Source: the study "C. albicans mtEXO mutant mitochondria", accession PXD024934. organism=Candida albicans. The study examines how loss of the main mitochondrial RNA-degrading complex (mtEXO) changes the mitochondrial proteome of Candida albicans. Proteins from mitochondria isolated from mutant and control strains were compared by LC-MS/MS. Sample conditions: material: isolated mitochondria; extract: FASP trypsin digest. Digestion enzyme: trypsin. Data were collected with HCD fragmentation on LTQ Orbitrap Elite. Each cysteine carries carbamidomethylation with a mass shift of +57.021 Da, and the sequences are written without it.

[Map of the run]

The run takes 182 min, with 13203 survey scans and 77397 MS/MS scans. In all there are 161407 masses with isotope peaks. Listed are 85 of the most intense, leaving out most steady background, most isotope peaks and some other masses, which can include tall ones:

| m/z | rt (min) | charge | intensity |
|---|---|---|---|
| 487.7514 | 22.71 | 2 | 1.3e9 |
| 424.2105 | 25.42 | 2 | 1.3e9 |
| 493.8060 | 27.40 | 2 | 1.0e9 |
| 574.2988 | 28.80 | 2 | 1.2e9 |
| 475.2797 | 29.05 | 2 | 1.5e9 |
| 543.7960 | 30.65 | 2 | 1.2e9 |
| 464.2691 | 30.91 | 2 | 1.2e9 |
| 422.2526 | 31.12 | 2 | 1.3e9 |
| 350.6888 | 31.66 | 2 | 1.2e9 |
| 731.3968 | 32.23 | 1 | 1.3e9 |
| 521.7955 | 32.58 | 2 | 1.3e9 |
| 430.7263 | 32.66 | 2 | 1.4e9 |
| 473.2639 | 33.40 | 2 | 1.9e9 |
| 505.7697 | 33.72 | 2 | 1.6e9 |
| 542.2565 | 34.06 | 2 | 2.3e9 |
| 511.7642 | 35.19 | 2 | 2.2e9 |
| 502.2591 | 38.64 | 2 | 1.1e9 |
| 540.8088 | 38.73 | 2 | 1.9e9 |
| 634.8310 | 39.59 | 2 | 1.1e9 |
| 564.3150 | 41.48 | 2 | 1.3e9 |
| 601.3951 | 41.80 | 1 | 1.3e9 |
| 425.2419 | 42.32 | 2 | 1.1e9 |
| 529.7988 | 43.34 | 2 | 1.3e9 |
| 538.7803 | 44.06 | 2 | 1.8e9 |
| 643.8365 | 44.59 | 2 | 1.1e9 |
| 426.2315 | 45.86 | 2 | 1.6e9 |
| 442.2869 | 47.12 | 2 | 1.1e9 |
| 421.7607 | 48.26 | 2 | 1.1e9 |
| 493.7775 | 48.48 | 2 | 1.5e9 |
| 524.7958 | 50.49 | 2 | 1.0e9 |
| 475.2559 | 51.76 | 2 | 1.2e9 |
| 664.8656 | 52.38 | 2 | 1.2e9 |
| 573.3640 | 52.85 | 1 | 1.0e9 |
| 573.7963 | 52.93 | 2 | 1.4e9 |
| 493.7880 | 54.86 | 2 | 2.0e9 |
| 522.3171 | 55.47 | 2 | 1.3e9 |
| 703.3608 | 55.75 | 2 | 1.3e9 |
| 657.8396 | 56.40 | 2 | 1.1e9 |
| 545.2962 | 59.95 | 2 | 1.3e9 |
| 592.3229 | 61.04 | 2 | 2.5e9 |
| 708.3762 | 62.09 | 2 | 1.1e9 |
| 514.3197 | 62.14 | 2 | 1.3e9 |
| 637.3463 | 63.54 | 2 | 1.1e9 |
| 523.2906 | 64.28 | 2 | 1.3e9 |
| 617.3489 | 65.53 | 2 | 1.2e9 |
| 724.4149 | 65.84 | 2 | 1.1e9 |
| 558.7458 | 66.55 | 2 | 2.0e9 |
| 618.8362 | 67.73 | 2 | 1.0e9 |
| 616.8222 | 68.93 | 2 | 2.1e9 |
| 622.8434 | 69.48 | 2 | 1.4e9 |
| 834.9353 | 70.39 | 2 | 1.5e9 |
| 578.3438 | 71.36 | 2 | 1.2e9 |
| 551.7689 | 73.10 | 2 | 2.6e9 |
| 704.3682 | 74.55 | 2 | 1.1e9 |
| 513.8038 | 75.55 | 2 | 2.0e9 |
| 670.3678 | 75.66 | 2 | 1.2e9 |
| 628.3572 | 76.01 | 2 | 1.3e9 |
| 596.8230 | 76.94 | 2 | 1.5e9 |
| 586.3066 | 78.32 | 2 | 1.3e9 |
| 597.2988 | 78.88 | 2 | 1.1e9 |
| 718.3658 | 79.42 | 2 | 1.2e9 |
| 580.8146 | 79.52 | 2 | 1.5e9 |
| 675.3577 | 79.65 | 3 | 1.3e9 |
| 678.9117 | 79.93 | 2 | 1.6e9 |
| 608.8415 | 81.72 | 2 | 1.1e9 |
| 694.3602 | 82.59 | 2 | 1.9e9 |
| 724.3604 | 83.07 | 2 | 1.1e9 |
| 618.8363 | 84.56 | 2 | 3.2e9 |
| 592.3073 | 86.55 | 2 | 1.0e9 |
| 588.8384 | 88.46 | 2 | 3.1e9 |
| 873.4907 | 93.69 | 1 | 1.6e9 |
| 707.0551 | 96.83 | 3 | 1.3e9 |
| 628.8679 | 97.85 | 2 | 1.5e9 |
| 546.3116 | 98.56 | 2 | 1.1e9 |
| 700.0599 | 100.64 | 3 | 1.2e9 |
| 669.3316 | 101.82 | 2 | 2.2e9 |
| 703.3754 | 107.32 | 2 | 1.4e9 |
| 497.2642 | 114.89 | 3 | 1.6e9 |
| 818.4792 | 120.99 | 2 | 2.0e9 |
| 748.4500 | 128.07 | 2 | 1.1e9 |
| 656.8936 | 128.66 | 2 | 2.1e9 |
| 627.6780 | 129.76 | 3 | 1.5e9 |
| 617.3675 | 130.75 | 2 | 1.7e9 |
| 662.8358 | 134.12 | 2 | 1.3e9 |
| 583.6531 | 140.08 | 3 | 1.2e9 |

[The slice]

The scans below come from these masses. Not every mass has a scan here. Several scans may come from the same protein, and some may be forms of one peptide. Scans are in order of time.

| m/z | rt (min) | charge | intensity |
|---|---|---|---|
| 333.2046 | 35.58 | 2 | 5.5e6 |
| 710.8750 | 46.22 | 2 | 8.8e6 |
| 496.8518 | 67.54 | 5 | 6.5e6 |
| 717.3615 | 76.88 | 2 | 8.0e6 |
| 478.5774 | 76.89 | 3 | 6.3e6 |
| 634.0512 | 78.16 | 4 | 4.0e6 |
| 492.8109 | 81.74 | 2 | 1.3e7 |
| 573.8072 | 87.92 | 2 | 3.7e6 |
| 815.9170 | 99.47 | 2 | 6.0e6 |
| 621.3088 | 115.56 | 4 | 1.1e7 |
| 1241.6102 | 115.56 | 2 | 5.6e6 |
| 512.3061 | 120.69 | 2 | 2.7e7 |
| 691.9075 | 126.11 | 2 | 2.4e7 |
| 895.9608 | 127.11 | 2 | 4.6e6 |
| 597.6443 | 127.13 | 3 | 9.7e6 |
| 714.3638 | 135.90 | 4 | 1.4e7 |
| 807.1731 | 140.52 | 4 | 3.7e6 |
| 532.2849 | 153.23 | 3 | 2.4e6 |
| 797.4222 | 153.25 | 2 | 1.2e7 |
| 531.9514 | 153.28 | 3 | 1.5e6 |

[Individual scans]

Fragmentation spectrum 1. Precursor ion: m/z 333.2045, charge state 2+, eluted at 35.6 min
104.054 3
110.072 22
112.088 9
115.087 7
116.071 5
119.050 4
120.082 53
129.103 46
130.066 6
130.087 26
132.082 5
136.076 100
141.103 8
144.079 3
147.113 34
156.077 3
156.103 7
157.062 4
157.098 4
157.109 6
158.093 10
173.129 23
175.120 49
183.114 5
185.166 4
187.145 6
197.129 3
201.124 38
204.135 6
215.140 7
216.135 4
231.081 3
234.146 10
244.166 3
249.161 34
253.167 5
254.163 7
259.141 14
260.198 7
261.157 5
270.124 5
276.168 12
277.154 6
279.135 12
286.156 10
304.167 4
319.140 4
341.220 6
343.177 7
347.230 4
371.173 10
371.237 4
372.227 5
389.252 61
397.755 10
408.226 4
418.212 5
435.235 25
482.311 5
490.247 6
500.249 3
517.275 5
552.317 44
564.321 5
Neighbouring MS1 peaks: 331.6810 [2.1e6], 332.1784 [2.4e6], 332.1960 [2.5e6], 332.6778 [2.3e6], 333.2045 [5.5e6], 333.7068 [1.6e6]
Ranked matches: unknown

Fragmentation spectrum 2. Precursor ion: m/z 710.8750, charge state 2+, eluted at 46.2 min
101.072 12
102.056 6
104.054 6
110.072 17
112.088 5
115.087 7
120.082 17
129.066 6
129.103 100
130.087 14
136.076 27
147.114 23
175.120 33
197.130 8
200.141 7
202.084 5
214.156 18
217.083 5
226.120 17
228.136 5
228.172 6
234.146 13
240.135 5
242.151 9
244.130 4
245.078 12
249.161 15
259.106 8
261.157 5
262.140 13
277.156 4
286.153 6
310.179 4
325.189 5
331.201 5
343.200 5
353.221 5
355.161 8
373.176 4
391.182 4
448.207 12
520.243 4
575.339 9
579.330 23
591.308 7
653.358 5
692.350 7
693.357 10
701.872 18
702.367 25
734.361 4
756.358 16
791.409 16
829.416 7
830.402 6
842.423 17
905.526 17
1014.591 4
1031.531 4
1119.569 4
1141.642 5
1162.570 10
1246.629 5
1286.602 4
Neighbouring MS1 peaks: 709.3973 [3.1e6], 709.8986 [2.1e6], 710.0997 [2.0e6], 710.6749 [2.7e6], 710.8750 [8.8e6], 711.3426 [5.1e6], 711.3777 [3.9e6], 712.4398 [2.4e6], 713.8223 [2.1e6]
Ranked matches: {"QIMTRPDYIQR": "fairly high"}
Protein: AAA protein C-terminal winged helix domain-containing protein (CAALFM_C400710WA, A0A1D8PL57)
Ion assignments: y1 = 175.120, y4 = 579.330, y6 = 791.409, b2 = 242.151, b7 = 842.423, b10 = 1246.629, y2-NH3 = 286.153, y8-NH3 = 1031.531, y9-NH3 = 1162.570, a1 = 101.072, a2 = 214.156, p-H2O++ = 701.872, p-NH3++ = 702.367, internal DYIQ = 520.243, imm M = 104.054, imm R-NH3 = 112.088, imm Y = 136.076

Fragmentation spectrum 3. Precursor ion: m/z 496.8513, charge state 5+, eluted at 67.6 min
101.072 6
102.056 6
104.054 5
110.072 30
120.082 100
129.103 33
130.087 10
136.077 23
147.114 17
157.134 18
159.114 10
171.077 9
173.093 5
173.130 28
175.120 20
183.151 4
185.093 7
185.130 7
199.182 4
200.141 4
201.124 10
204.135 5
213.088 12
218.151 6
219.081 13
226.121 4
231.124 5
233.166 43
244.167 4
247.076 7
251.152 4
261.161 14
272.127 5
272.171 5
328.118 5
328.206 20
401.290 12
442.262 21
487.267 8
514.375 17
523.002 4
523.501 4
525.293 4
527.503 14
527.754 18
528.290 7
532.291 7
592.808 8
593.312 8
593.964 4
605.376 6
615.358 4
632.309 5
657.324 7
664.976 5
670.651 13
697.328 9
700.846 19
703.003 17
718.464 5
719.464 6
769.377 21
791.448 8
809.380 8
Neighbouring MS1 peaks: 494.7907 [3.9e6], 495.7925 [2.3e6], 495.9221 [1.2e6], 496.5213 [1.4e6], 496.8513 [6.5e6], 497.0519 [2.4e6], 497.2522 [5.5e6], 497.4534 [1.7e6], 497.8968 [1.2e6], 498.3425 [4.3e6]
Ranked matches: {"LFLPDDNKHSEEGDLDINRPR": "high"}
Protein: AAA protein C-terminal winged helix domain-containing protein (CAALFM_C400710WA, A0A1D8PL57)
Ion assignments: y1 = 175.120, y2 = 272.171, y5++ = 328.206, y7++ = 442.262, y9++ = 528.290, y10++ = 592.808, y11++ = 657.324, y12++ = 700.846, y13++ = 769.377, y15+++ = 593.964, y16+++ = 632.309, y17+++ = 670.651, y18+++ = 703.003, b2 = 261.161, y4-NH3 = 525.293, a2 = 233.166, internal PD-CO = 185.093, internal PD = 213.088, internal PDD = 328.118, imm E = 102.056, imm H = 110.072, imm F = 120.082, y10++ 13C = 593.312

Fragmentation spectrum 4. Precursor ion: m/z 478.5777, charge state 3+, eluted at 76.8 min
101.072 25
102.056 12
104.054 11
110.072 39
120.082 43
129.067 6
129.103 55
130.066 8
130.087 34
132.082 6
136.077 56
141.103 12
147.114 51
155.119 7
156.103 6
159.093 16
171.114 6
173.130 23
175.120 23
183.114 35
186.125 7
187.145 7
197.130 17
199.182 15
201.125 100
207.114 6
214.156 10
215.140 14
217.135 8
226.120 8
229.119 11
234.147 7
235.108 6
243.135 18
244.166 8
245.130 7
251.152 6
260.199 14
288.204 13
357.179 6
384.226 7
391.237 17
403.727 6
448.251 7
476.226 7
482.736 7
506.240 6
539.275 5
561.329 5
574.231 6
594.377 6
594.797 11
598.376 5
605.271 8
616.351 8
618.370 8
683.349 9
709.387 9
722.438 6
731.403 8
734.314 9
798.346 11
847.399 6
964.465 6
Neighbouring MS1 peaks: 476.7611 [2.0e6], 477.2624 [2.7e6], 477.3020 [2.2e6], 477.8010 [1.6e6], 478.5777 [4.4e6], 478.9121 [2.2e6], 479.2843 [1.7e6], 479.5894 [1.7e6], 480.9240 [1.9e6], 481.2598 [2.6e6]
Ranked matches: {"DLQLGSHYEMLK": "high"}
Protein: AAA protein C-terminal winged helix domain-containing protein (CAALFM_C400710WA, A0A1D8PL57)
Ion assignments: y1 = 147.114, y2 = 260.199, y3 = 391.237, y5 = 683.349, y8 = 964.465, y8++ = 482.736, y9++ = 539.275, b2 = 229.119, b3 = 357.179, y1-H2O = 129.103, y1-NH3 = 130.087, y10-NH3++ = 594.797, a2 = 201.125, imm Q = 101.072, imm E = 102.056, imm M = 104.054, imm H = 110.072, imm Y = 136.077

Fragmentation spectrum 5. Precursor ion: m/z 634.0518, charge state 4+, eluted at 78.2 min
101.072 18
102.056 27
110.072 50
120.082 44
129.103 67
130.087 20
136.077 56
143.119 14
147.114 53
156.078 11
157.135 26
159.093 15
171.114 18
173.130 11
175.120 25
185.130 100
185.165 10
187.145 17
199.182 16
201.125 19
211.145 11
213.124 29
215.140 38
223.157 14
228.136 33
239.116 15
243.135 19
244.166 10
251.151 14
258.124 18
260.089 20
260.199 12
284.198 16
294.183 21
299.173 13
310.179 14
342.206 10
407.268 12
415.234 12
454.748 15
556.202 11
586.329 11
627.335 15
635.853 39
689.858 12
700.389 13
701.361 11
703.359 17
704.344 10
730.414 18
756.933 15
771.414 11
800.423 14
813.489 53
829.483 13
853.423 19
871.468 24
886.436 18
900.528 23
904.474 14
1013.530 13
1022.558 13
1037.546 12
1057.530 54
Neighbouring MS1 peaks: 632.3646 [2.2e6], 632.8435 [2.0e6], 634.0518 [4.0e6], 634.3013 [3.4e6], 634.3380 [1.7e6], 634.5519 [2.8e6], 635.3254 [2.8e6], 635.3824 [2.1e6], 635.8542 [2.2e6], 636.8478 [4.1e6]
Ranked matches: {"THDDSLEDEINAHWVDRPQQK": "fairly high"}
Protein: AAA protein C-terminal winged helix domain-containing protein (CAALFM_C400710WA, A0A1D8PL57)
Ion assignments: y1 = 147.114, y6 = 771.414, y11++ = 689.858, b2 = 239.116, b5 = 556.202, y1-H2O = 129.103, y1-NH3 = 130.087, imm Q = 101.072, imm E = 102.056, imm H = 110.072, imm W = 159.093

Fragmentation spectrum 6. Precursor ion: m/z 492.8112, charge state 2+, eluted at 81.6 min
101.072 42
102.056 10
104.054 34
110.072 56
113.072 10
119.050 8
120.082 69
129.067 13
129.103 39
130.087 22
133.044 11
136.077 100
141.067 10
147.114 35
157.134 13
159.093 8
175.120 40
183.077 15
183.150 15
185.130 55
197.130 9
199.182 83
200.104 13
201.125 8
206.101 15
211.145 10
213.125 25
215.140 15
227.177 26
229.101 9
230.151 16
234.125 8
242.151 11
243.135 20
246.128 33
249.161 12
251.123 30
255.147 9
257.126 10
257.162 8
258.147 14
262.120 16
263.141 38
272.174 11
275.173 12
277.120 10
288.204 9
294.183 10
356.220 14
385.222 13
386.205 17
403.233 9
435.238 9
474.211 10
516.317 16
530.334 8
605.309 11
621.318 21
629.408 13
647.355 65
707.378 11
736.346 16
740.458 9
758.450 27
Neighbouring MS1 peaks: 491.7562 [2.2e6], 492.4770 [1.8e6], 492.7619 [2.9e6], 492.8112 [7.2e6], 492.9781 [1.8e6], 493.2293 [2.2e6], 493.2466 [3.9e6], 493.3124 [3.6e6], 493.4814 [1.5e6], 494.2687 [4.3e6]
Ranked matches: {"LLELLQQK": "high"}
Protein: AAA protein C-terminal winged helix domain-containing protein (CAALFM_C400710WA, A0A1D8PL57)
Ion assignments: y1 = 147.114, y2 = 275.173, y3 = 403.233, y4 = 516.317, y5 = 629.408, y6 = 758.450, b2 = 227.177, b3 = 356.220, y1-H2O = 129.103, y1-NH3 = 130.087, y2-H2O = 257.162, y2-NH3 = 258.147, y3-H2O = 385.222, y3-NH3 = 386.205, a2 = 199.182, imm Q = 101.072, imm E = 102.056

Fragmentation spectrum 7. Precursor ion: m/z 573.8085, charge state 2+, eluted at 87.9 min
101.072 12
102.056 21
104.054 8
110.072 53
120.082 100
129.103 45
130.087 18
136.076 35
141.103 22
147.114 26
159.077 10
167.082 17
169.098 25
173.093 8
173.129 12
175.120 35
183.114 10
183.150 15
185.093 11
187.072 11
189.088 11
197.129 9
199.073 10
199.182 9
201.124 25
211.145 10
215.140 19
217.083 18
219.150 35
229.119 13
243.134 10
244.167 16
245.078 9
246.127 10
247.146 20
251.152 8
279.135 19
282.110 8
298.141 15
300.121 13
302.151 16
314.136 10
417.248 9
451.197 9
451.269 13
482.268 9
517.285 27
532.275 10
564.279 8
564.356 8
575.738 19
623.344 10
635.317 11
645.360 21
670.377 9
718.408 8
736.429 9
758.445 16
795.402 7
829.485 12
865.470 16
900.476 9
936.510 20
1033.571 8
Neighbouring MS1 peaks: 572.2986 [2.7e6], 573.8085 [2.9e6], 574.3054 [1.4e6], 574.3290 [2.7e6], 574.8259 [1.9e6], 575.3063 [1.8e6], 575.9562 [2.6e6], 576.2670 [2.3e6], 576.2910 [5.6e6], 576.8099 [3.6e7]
Ranked matches: {"DTTALLDIER": "fairly high"}
Protein: AAA protein C-terminal winged helix domain-containing protein (CAALFM_C400710WA, A0A1D8PL57)
Ion assignments: y1 = 175.120, y3 = 417.248, y4 = 532.275, y5 = 645.360, y6 = 758.445, y7 = 829.485, b2 = 217.083, b2-H2O = 199.073, b3-H2O = 300.121, a2 = 189.088, imm E = 102.056
Probable co-eluting peptide: IPAELAYLEK/2 at m/z 573.83, with y1 = 147.114, b2 = 211.145, y5 = 623.344, y6 = 736.429, y7 = 865.470, y8 = 936.510

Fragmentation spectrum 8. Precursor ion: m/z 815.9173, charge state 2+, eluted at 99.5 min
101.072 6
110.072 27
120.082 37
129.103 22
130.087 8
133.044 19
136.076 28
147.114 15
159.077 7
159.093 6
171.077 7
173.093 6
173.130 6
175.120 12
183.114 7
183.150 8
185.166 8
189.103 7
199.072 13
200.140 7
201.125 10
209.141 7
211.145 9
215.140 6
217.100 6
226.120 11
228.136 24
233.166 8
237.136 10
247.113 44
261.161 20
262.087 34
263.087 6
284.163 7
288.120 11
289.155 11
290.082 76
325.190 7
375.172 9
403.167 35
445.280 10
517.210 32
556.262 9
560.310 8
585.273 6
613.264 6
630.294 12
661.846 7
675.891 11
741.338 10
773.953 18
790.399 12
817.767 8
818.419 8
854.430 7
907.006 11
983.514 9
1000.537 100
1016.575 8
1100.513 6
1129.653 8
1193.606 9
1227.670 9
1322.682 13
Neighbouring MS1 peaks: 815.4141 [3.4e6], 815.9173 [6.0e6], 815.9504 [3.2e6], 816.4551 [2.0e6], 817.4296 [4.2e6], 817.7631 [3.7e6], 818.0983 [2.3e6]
Ranked matches: {"CEINIPLTEDNALK as its M+1 isotope": "high"}
Protein: Metallo-beta-lactamase domain-containing protein (CAALFM_C503740WA, A0A1D8PNS9)
Ion assignments: y1 = 147.114, y4 = 445.280, y5 = 560.310, y7 = 790.399, y9 = 1000.537, y11 = 1227.670, b2 = 290.082, b3 = 403.167, b4 = 517.210, b5 = 630.294, y1-H2O = 129.103, y1-NH3 = 130.087, y9-NH3 = 983.514, b5-NH3 = 613.264, a1 = 133.044, a2 = 262.087, a3 = 375.172, internal IP-CO = 183.150, internal IN-CO = 200.140, internal IP = 211.145, internal LT = 215.140, internal IN = 228.136, internal NIP = 325.190, internal PLTED = 556.262

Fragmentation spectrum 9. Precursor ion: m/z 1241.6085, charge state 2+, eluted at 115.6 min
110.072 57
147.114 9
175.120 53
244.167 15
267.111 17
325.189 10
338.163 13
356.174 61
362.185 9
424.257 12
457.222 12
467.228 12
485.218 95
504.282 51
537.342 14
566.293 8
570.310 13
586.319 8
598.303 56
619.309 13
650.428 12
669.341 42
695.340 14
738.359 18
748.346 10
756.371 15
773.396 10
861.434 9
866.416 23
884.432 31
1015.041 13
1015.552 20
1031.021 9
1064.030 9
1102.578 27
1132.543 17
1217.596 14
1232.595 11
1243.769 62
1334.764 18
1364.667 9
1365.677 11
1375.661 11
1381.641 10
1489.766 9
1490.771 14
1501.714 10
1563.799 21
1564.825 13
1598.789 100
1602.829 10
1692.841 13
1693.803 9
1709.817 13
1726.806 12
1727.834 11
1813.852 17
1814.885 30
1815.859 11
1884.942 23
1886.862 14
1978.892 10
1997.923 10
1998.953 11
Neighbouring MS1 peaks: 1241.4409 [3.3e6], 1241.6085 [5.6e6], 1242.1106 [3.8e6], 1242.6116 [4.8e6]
Ranked matches: {"AFHEIASQPHFDQLLEDTIDR": "high"}
Protein: AAA protein C-terminal winged helix domain-containing protein (CAALFM_C400710WA, A0A1D8PL57)
Ion assignments: y1 = 175.120, y4 = 504.282, y5 = 619.309, y6 = 748.346, y7 = 861.434, y9 = 1102.578, y10 = 1217.596, y11 = 1364.667, y12 = 1501.714, y13 = 1598.789, y15 = 1813.852, y16 = 1884.942, y18++ = 1064.030, y19++ = 1132.543, b3 = 356.174, b4 = 485.218, b5 = 598.303, b6 = 669.341, b7 = 756.371, b8 = 884.432, y14-NH3 = 1709.817, b3-H2O = 338.163, b7-H2O = 738.359, b8-H2O = 866.416, a4 = 457.222, a5 = 570.310, p-H2O++ = 1232.595, internal HE = 267.111, imm H = 110.072, y11 13C = 1365.677

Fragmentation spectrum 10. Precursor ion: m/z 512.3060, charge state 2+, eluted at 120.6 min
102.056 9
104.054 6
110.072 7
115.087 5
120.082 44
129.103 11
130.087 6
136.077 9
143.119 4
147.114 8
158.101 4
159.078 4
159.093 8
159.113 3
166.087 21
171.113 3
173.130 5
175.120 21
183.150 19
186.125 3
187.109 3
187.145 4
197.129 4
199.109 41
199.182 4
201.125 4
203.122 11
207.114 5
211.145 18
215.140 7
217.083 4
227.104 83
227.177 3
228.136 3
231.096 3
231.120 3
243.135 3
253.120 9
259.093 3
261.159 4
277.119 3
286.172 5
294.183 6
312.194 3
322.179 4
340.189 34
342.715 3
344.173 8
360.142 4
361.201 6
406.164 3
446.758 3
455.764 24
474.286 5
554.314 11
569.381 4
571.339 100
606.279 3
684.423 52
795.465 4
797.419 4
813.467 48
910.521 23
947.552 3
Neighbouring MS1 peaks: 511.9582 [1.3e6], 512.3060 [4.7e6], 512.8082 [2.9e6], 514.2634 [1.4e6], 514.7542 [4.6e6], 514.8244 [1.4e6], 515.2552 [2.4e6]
Ranked matches: {"LPELPLWR": "high"}
Protein: AAA protein C-terminal winged helix domain-containing protein (CAALFM_C400710WA, A0A1D8PL57)
Ion assignments: y1 = 175.120, y2 = 361.201, y3 = 474.286, y4 = 571.339, y4++ = 286.172, y5 = 684.423, y5++ = 342.715, y6 = 813.467, y7 = 910.521, y7++ = 455.764, b2 = 211.145, b3 = 340.189, y2-NH3 = 344.173, y4-NH3 = 554.314, y7-H2O++ = 446.758, b3-H2O = 322.179, a2 = 183.150, a3 = 312.194, internal PE-CO = 199.109, internal EL-CO = 215.140, internal PE = 227.104, internal EL = 243.135, imm E = 102.056, imm W = 159.093

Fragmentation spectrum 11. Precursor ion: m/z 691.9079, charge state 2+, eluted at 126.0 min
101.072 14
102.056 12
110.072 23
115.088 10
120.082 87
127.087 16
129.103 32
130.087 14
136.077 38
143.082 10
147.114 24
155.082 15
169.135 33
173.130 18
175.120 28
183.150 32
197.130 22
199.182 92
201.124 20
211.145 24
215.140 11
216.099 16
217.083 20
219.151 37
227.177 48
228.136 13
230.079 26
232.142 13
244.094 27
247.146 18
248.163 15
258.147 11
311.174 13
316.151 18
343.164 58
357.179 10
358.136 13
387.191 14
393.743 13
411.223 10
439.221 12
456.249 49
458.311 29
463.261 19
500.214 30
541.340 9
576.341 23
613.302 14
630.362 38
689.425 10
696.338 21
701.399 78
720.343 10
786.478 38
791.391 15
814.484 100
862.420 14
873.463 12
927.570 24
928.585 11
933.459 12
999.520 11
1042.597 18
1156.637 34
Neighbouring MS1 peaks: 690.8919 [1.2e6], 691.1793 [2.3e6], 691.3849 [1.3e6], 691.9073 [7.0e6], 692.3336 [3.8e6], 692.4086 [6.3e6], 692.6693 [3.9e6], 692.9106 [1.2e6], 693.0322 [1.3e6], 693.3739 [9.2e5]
Ranked matches: {"LLNDIIAGDIIGR": "high"}
Protein: AAA protein C-terminal winged helix domain-containing protein (CAALFM_C400710WA, A0A1D8PL57)
Ion assignments: y1 = 175.120, y2 = 232.142, y4 = 458.311, y6 = 630.362, y7 = 701.399, y8 = 814.484, y9 = 927.570, y10 = 1042.597, y11 = 1156.637, b2 = 227.177, b4 = 456.249, b4-NH3 = 439.221, a2 = 199.182, internal AGD = 244.094, internal LND = 343.164, internal IAGD = 357.179

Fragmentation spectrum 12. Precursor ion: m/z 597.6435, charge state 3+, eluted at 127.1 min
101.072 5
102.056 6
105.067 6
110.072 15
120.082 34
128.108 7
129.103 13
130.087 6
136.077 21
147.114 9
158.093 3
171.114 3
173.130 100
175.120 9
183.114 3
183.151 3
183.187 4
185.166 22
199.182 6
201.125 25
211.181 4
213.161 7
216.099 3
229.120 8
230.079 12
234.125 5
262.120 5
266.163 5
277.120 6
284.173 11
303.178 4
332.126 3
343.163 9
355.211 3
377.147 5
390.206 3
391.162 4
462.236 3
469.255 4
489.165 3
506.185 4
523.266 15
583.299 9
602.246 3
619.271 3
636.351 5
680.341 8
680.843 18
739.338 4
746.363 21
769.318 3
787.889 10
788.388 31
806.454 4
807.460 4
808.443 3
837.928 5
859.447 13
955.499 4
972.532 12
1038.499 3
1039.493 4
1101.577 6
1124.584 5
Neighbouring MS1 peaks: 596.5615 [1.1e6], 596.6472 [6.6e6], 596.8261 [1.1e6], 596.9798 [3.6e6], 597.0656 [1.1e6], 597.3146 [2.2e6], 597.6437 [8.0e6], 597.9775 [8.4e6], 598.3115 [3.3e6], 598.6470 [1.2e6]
Ranked matches: {"SIIDNFELIYNNAHK": "high"}
Protein: Metallo-beta-lactamase domain-containing protein (CAALFM_C503740WA, A0A1D8PNS9)
Ion assignments: y1 = 147.114, y2 = 284.173, y3 = 355.211, y4 = 469.255, y5 = 583.299, y6 = 746.363, y7 = 859.447, y8 = 972.532, y9 = 1101.577, b2 = 201.125, y1-H2O = 129.103, y1-NH3 = 130.087, y2-H2O = 266.163, y8-NH3 = 955.499, b2-H2O = 183.114, a2 = 173.130, internal ID = 229.120, internal DN = 230.079, internal NF-CO = 234.125, internal NF = 262.120, internal FE = 277.120, internal IDN = 343.163, internal DNF = 377.147, internal FEL = 390.206, internal NFE = 391.162, imm E = 102.056, imm H = 110.072, imm F = 120.082, imm Y = 136.077

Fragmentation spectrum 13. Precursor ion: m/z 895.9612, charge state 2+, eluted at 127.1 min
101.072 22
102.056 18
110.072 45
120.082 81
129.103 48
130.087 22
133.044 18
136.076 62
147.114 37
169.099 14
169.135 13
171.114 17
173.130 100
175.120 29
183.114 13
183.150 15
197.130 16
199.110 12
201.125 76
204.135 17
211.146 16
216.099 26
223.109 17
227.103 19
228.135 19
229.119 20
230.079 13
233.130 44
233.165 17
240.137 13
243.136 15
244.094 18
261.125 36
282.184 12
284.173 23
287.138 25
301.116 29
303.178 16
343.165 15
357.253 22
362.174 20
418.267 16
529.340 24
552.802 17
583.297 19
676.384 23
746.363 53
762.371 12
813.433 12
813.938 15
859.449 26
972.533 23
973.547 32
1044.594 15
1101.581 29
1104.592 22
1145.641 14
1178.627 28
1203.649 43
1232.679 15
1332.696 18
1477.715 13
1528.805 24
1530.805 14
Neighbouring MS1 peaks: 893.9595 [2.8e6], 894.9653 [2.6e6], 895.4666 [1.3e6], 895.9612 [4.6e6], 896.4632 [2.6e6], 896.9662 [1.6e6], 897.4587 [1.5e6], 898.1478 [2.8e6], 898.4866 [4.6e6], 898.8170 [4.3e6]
The same neutral mass as scan 12, in a different charge state and at about the same time. The peaks in common include scan 12's b2, y1, y2, y5, y6, y7, y8 and y9.
Ranked matches: {"SIIDNFELIYNNAHK": "high"}
Protein: Metallo-beta-lactamase domain-containing protein (CAALFM_C503740WA, A0A1D8PNS9)
Ion assignments: y1 = 147.114, y2 = 284.173, y5 = 583.297, y6 = 746.363, y7 = 859.449, y8 = 972.533, y9 = 1101.581, y12 = 1477.715, b2 = 201.125, y1-H2O = 129.103, y1-NH3 = 130.087, b2-H2O = 183.114, a2 = 173.130, internal IDN = 343.165, imm E = 102.056, imm H = 110.072, imm F = 120.082, imm Y = 136.076

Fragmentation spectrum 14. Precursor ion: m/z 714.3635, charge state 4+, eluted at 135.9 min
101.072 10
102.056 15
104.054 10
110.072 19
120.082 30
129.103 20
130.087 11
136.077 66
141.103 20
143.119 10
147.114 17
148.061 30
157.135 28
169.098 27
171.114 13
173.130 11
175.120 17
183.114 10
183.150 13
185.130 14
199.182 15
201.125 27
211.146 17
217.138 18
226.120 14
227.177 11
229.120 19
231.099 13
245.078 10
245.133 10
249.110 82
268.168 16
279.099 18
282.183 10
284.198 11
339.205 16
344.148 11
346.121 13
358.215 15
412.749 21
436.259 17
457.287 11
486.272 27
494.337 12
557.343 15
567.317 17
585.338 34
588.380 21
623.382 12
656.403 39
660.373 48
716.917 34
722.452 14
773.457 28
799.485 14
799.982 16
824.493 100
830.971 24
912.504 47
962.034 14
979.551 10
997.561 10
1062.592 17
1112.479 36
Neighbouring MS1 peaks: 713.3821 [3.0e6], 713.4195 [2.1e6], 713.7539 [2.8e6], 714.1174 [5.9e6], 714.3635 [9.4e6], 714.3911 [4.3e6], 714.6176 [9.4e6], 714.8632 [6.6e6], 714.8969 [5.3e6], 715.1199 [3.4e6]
Ranked matches: {"LDDELCN[Deamidated]AVYDLIGGRPQHITQVAR": "medium", "LDDELCNAVYDLIGGRPQHITQVAR as its M+1 isotope": "very low"}
Either deamidation, or the instrument picked a heavier isotope.
Protein: AAA protein C-terminal winged helix domain-containing protein (CAALFM_C400710WA, A0A1D8PL57)
Ion assignments for the first candidate: y1 = 175.120, y12++ = 660.373, y13++ = 716.917, y14++ = 773.457, y15++ = 830.971, y16++ = 912.504, y17++ = 962.034, y18++ = 997.561, b2 = 229.120, b3 = 344.148, a2 = 201.125, internal LIG = 284.198, imm Q = 101.072, imm E = 102.056, imm H = 110.072, imm Y = 136.077

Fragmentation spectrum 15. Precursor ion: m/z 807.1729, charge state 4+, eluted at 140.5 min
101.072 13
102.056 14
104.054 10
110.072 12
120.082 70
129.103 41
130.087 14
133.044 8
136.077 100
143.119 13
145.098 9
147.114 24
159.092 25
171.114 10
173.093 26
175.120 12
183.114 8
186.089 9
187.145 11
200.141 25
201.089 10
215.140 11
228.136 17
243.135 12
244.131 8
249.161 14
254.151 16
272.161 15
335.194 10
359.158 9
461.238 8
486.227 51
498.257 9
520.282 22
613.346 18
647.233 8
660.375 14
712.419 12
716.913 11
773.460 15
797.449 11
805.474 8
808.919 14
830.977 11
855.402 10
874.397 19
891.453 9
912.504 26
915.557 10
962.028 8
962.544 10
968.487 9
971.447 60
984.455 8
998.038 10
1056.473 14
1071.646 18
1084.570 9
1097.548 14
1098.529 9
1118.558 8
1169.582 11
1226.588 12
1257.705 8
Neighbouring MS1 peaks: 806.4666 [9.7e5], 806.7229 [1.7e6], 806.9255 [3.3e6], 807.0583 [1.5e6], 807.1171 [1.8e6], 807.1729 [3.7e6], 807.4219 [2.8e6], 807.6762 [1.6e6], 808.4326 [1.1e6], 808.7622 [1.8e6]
Ranked matches: {"LEKLDDELCNAVYDLIGGRPQHITQVAR as its M+2 isotope": "medium", "LEKLDDELCN[Deamidated]AVYDLIGGRPQHITQVAR as its M+1 isotope": "very low"}
Either deamidation, or the instrument picked a heavier isotope.
Protein: AAA protein C-terminal winged helix domain-containing protein (CAALFM_C400710WA, A0A1D8PL57)
Ion assignments for the first candidate: y1 = 175.120, y12++ = 660.375, y13++ = 716.913, y14++ = 773.460, y15++ = 830.977, y16++ = 912.504, y17++ = 962.028, b2 = 243.135, b9-H2O = 1098.529, a2 = 215.140, internal IGG = 228.136, imm Q = 101.072, imm E = 102.056, imm H = 110.072, imm C(cam) = 133.044, imm Y = 136.077

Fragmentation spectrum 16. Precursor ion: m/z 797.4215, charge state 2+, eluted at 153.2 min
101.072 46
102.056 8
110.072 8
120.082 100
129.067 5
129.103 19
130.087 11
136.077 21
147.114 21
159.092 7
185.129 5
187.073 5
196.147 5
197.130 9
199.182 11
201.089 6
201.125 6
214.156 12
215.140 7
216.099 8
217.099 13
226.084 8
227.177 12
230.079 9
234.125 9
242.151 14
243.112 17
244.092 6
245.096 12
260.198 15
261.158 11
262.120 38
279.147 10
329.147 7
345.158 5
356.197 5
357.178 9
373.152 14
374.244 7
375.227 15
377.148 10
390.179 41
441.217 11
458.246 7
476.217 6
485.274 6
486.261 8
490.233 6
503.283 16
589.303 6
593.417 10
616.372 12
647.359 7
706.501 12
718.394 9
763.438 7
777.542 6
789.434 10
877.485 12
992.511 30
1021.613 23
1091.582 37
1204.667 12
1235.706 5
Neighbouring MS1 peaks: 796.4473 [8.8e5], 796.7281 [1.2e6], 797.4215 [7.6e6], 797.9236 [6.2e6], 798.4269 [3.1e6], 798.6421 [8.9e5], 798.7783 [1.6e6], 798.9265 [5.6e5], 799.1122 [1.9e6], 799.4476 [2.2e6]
Ranked matches: {"FNQIVDNFLQDLK": "high"}
Protein: AAA protein C-terminal winged helix domain-containing protein (CAALFM_C400710WA, A0A1D8PL57)
Ion assignments: y1 = 147.114, y2 = 260.198, y3 = 375.227, y4 = 503.283, y5 = 616.372, y6 = 763.438, y7 = 877.485, y8 = 992.511, y9 = 1091.582, y10 = 1204.667, b2 = 262.120, b3 = 390.179, y1-H2O = 129.103, y1-NH3 = 130.087, y4-H2O = 485.274, y4-NH3 = 486.261, b2-NH3 = 245.096, b3-NH3 = 373.152, a2 = 234.125, internal QI-CO = 214.156, internal QD-CO = 216.099, internal DN = 230.079, internal QI = 242.151, internal NQ = 243.112, internal QD = 244.092, internal VDN = 329.147, internal NQI = 356.197, internal LQD = 357.178, internal DNF = 377.148, internal VDNF = 476.217, internal DNFL = 490.233, imm Q = 101.072, imm F = 120.082

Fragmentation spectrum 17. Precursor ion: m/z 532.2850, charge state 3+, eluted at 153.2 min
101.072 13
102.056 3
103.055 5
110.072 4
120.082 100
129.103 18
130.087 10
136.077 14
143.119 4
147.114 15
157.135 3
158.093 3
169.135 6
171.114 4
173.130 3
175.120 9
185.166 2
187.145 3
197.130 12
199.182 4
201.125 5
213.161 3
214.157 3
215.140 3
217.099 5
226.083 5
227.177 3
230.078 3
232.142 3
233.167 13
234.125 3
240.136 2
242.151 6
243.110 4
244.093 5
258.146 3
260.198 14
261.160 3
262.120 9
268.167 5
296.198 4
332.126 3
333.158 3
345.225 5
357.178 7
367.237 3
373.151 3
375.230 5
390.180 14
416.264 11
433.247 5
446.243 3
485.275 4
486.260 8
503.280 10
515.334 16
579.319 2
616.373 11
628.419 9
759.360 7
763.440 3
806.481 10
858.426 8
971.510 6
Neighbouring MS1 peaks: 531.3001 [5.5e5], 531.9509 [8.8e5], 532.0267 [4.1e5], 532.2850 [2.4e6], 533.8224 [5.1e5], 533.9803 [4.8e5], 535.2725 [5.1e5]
Ranked matches: {"FNQIVDNFLQDLK as its M+1 isotope": "high"}
Protein: AAA protein C-terminal winged helix domain-containing protein (CAALFM_C400710WA, A0A1D8PL57)
Ion assignments: y1 = 147.114, y2 = 260.198, y3 = 375.230, y4 = 503.280, y5 = 616.373, y6 = 763.440, b2 = 262.120, b3 = 390.180, y1-H2O = 129.103, y1-NH3 = 130.087, y4-H2O = 485.275, y4-NH3 = 486.260, b3-NH3 = 373.151, a2 = 234.125, internal IV-CO = 185.166, internal IV = 213.161, internal QI-CO = 214.157, internal DN = 230.078, internal FL-CO = 233.167, internal QI = 242.151, internal NQ = 243.110, internal QD = 244.093, internal FL = 261.160, internal LQD = 357.178, imm Q = 101.072, imm F = 120.082

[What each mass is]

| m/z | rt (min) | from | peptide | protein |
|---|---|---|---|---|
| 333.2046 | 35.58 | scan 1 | unlabelled | - |
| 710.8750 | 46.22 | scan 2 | QIMTRPDYIQR | AAA protein C-terminal winged helix domain-containing protein (A0A1D8PL57) |
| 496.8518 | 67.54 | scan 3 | LFLPDDNKHSEEGDLDINRPR | AAA protein C-terminal winged helix domain-containing protein (A0A1D8PL57) |
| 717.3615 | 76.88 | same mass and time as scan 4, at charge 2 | DLQLGSHYEMLK | AAA protein C-terminal winged helix domain-containing protein (A0A1D8PL57) |
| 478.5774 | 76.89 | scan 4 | DLQLGSHYEMLK | AAA protein C-terminal winged helix domain-containing protein (A0A1D8PL57) |
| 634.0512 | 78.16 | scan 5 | THDDSLEDEINAHWVDRPQQK | AAA protein C-terminal winged helix domain-containing protein (A0A1D8PL57) |
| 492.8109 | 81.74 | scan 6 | LLELLQQK | AAA protein C-terminal winged helix domain-containing protein (A0A1D8PL57) |
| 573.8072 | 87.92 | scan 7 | DTTALLDIER | AAA protein C-terminal winged helix domain-containing protein (A0A1D8PL57) |
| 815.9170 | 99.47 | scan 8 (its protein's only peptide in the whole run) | CEINIPLTEDNALK as its M+1 isotope | Metallo-beta-lactamase domain-containing protein (A0A1D8PNS9) (rests on one peptide) |
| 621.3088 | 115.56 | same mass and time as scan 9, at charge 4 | AFHEIASQPHFDQLLEDTIDR | AAA protein C-terminal winged helix domain-containing protein (A0A1D8PL57) |
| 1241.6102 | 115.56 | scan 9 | AFHEIASQPHFDQLLEDTIDR | AAA protein C-terminal winged helix domain-containing protein (A0A1D8PL57) |
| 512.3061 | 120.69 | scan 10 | LPELPLWR | AAA protein C-terminal winged helix domain-containing protein (A0A1D8PL57) |
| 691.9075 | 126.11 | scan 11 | LLNDIIAGDIIGR | AAA protein C-terminal winged helix domain-containing protein (A0A1D8PL57) |
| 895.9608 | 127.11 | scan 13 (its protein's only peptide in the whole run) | SIIDNFELIYNNAHK | Metallo-beta-lactamase domain-containing protein (A0A1D8PNS9) (rests on one peptide) |
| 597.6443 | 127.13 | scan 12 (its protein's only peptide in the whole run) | SIIDNFELIYNNAHK | Metallo-beta-lactamase domain-containing protein (A0A1D8PNS9) (rests on one peptide) |
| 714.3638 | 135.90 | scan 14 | LDDELCN[Deamidated]AVYDLIGGRPQHITQVAR (uncertain) | AAA protein C-terminal winged helix domain-containing protein (A0A1D8PL57) |
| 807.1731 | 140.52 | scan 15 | LEKLDDELCNAVYDLIGGRPQHITQVAR as its M+2 isotope (uncertain) | AAA protein C-terminal winged helix domain-containing protein (A0A1D8PL57) |
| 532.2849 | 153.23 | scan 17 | FNQIVDNFLQDLK as its M+1 isotope | AAA protein C-terminal winged helix domain-containing protein (A0A1D8PL57) |
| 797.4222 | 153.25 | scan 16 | FNQIVDNFLQDLK | AAA protein C-terminal winged helix domain-containing protein (A0A1D8PL57) |
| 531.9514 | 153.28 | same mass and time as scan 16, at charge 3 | FNQIVDNFLQDLK | AAA protein C-terminal winged helix domain-containing protein (A0A1D8PL57) |

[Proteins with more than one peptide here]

- Scans 2, 3, 4, 5, 6, 7, 9, 10, 11, 14, 15, 16 and 17: 12 peptides of AAA protein C-terminal winged helix domain-containing protein (CAALFM_C400710WA, A0A1D8PL57). These scans cover residues 32-44, 133-166, 234-243, 282-289, 349-376, 458-465, 468-478, 503-523, 540-551 and 622-642 of its 645 residues.
- Scans 8, 12 and 13: 2 peptides of Metallo-beta-lactamase domain-containing protein (CAALFM_C503740WA, A0A1D8PNS9). These scans cover residues 108-121 and 138-152 of its 273 residues.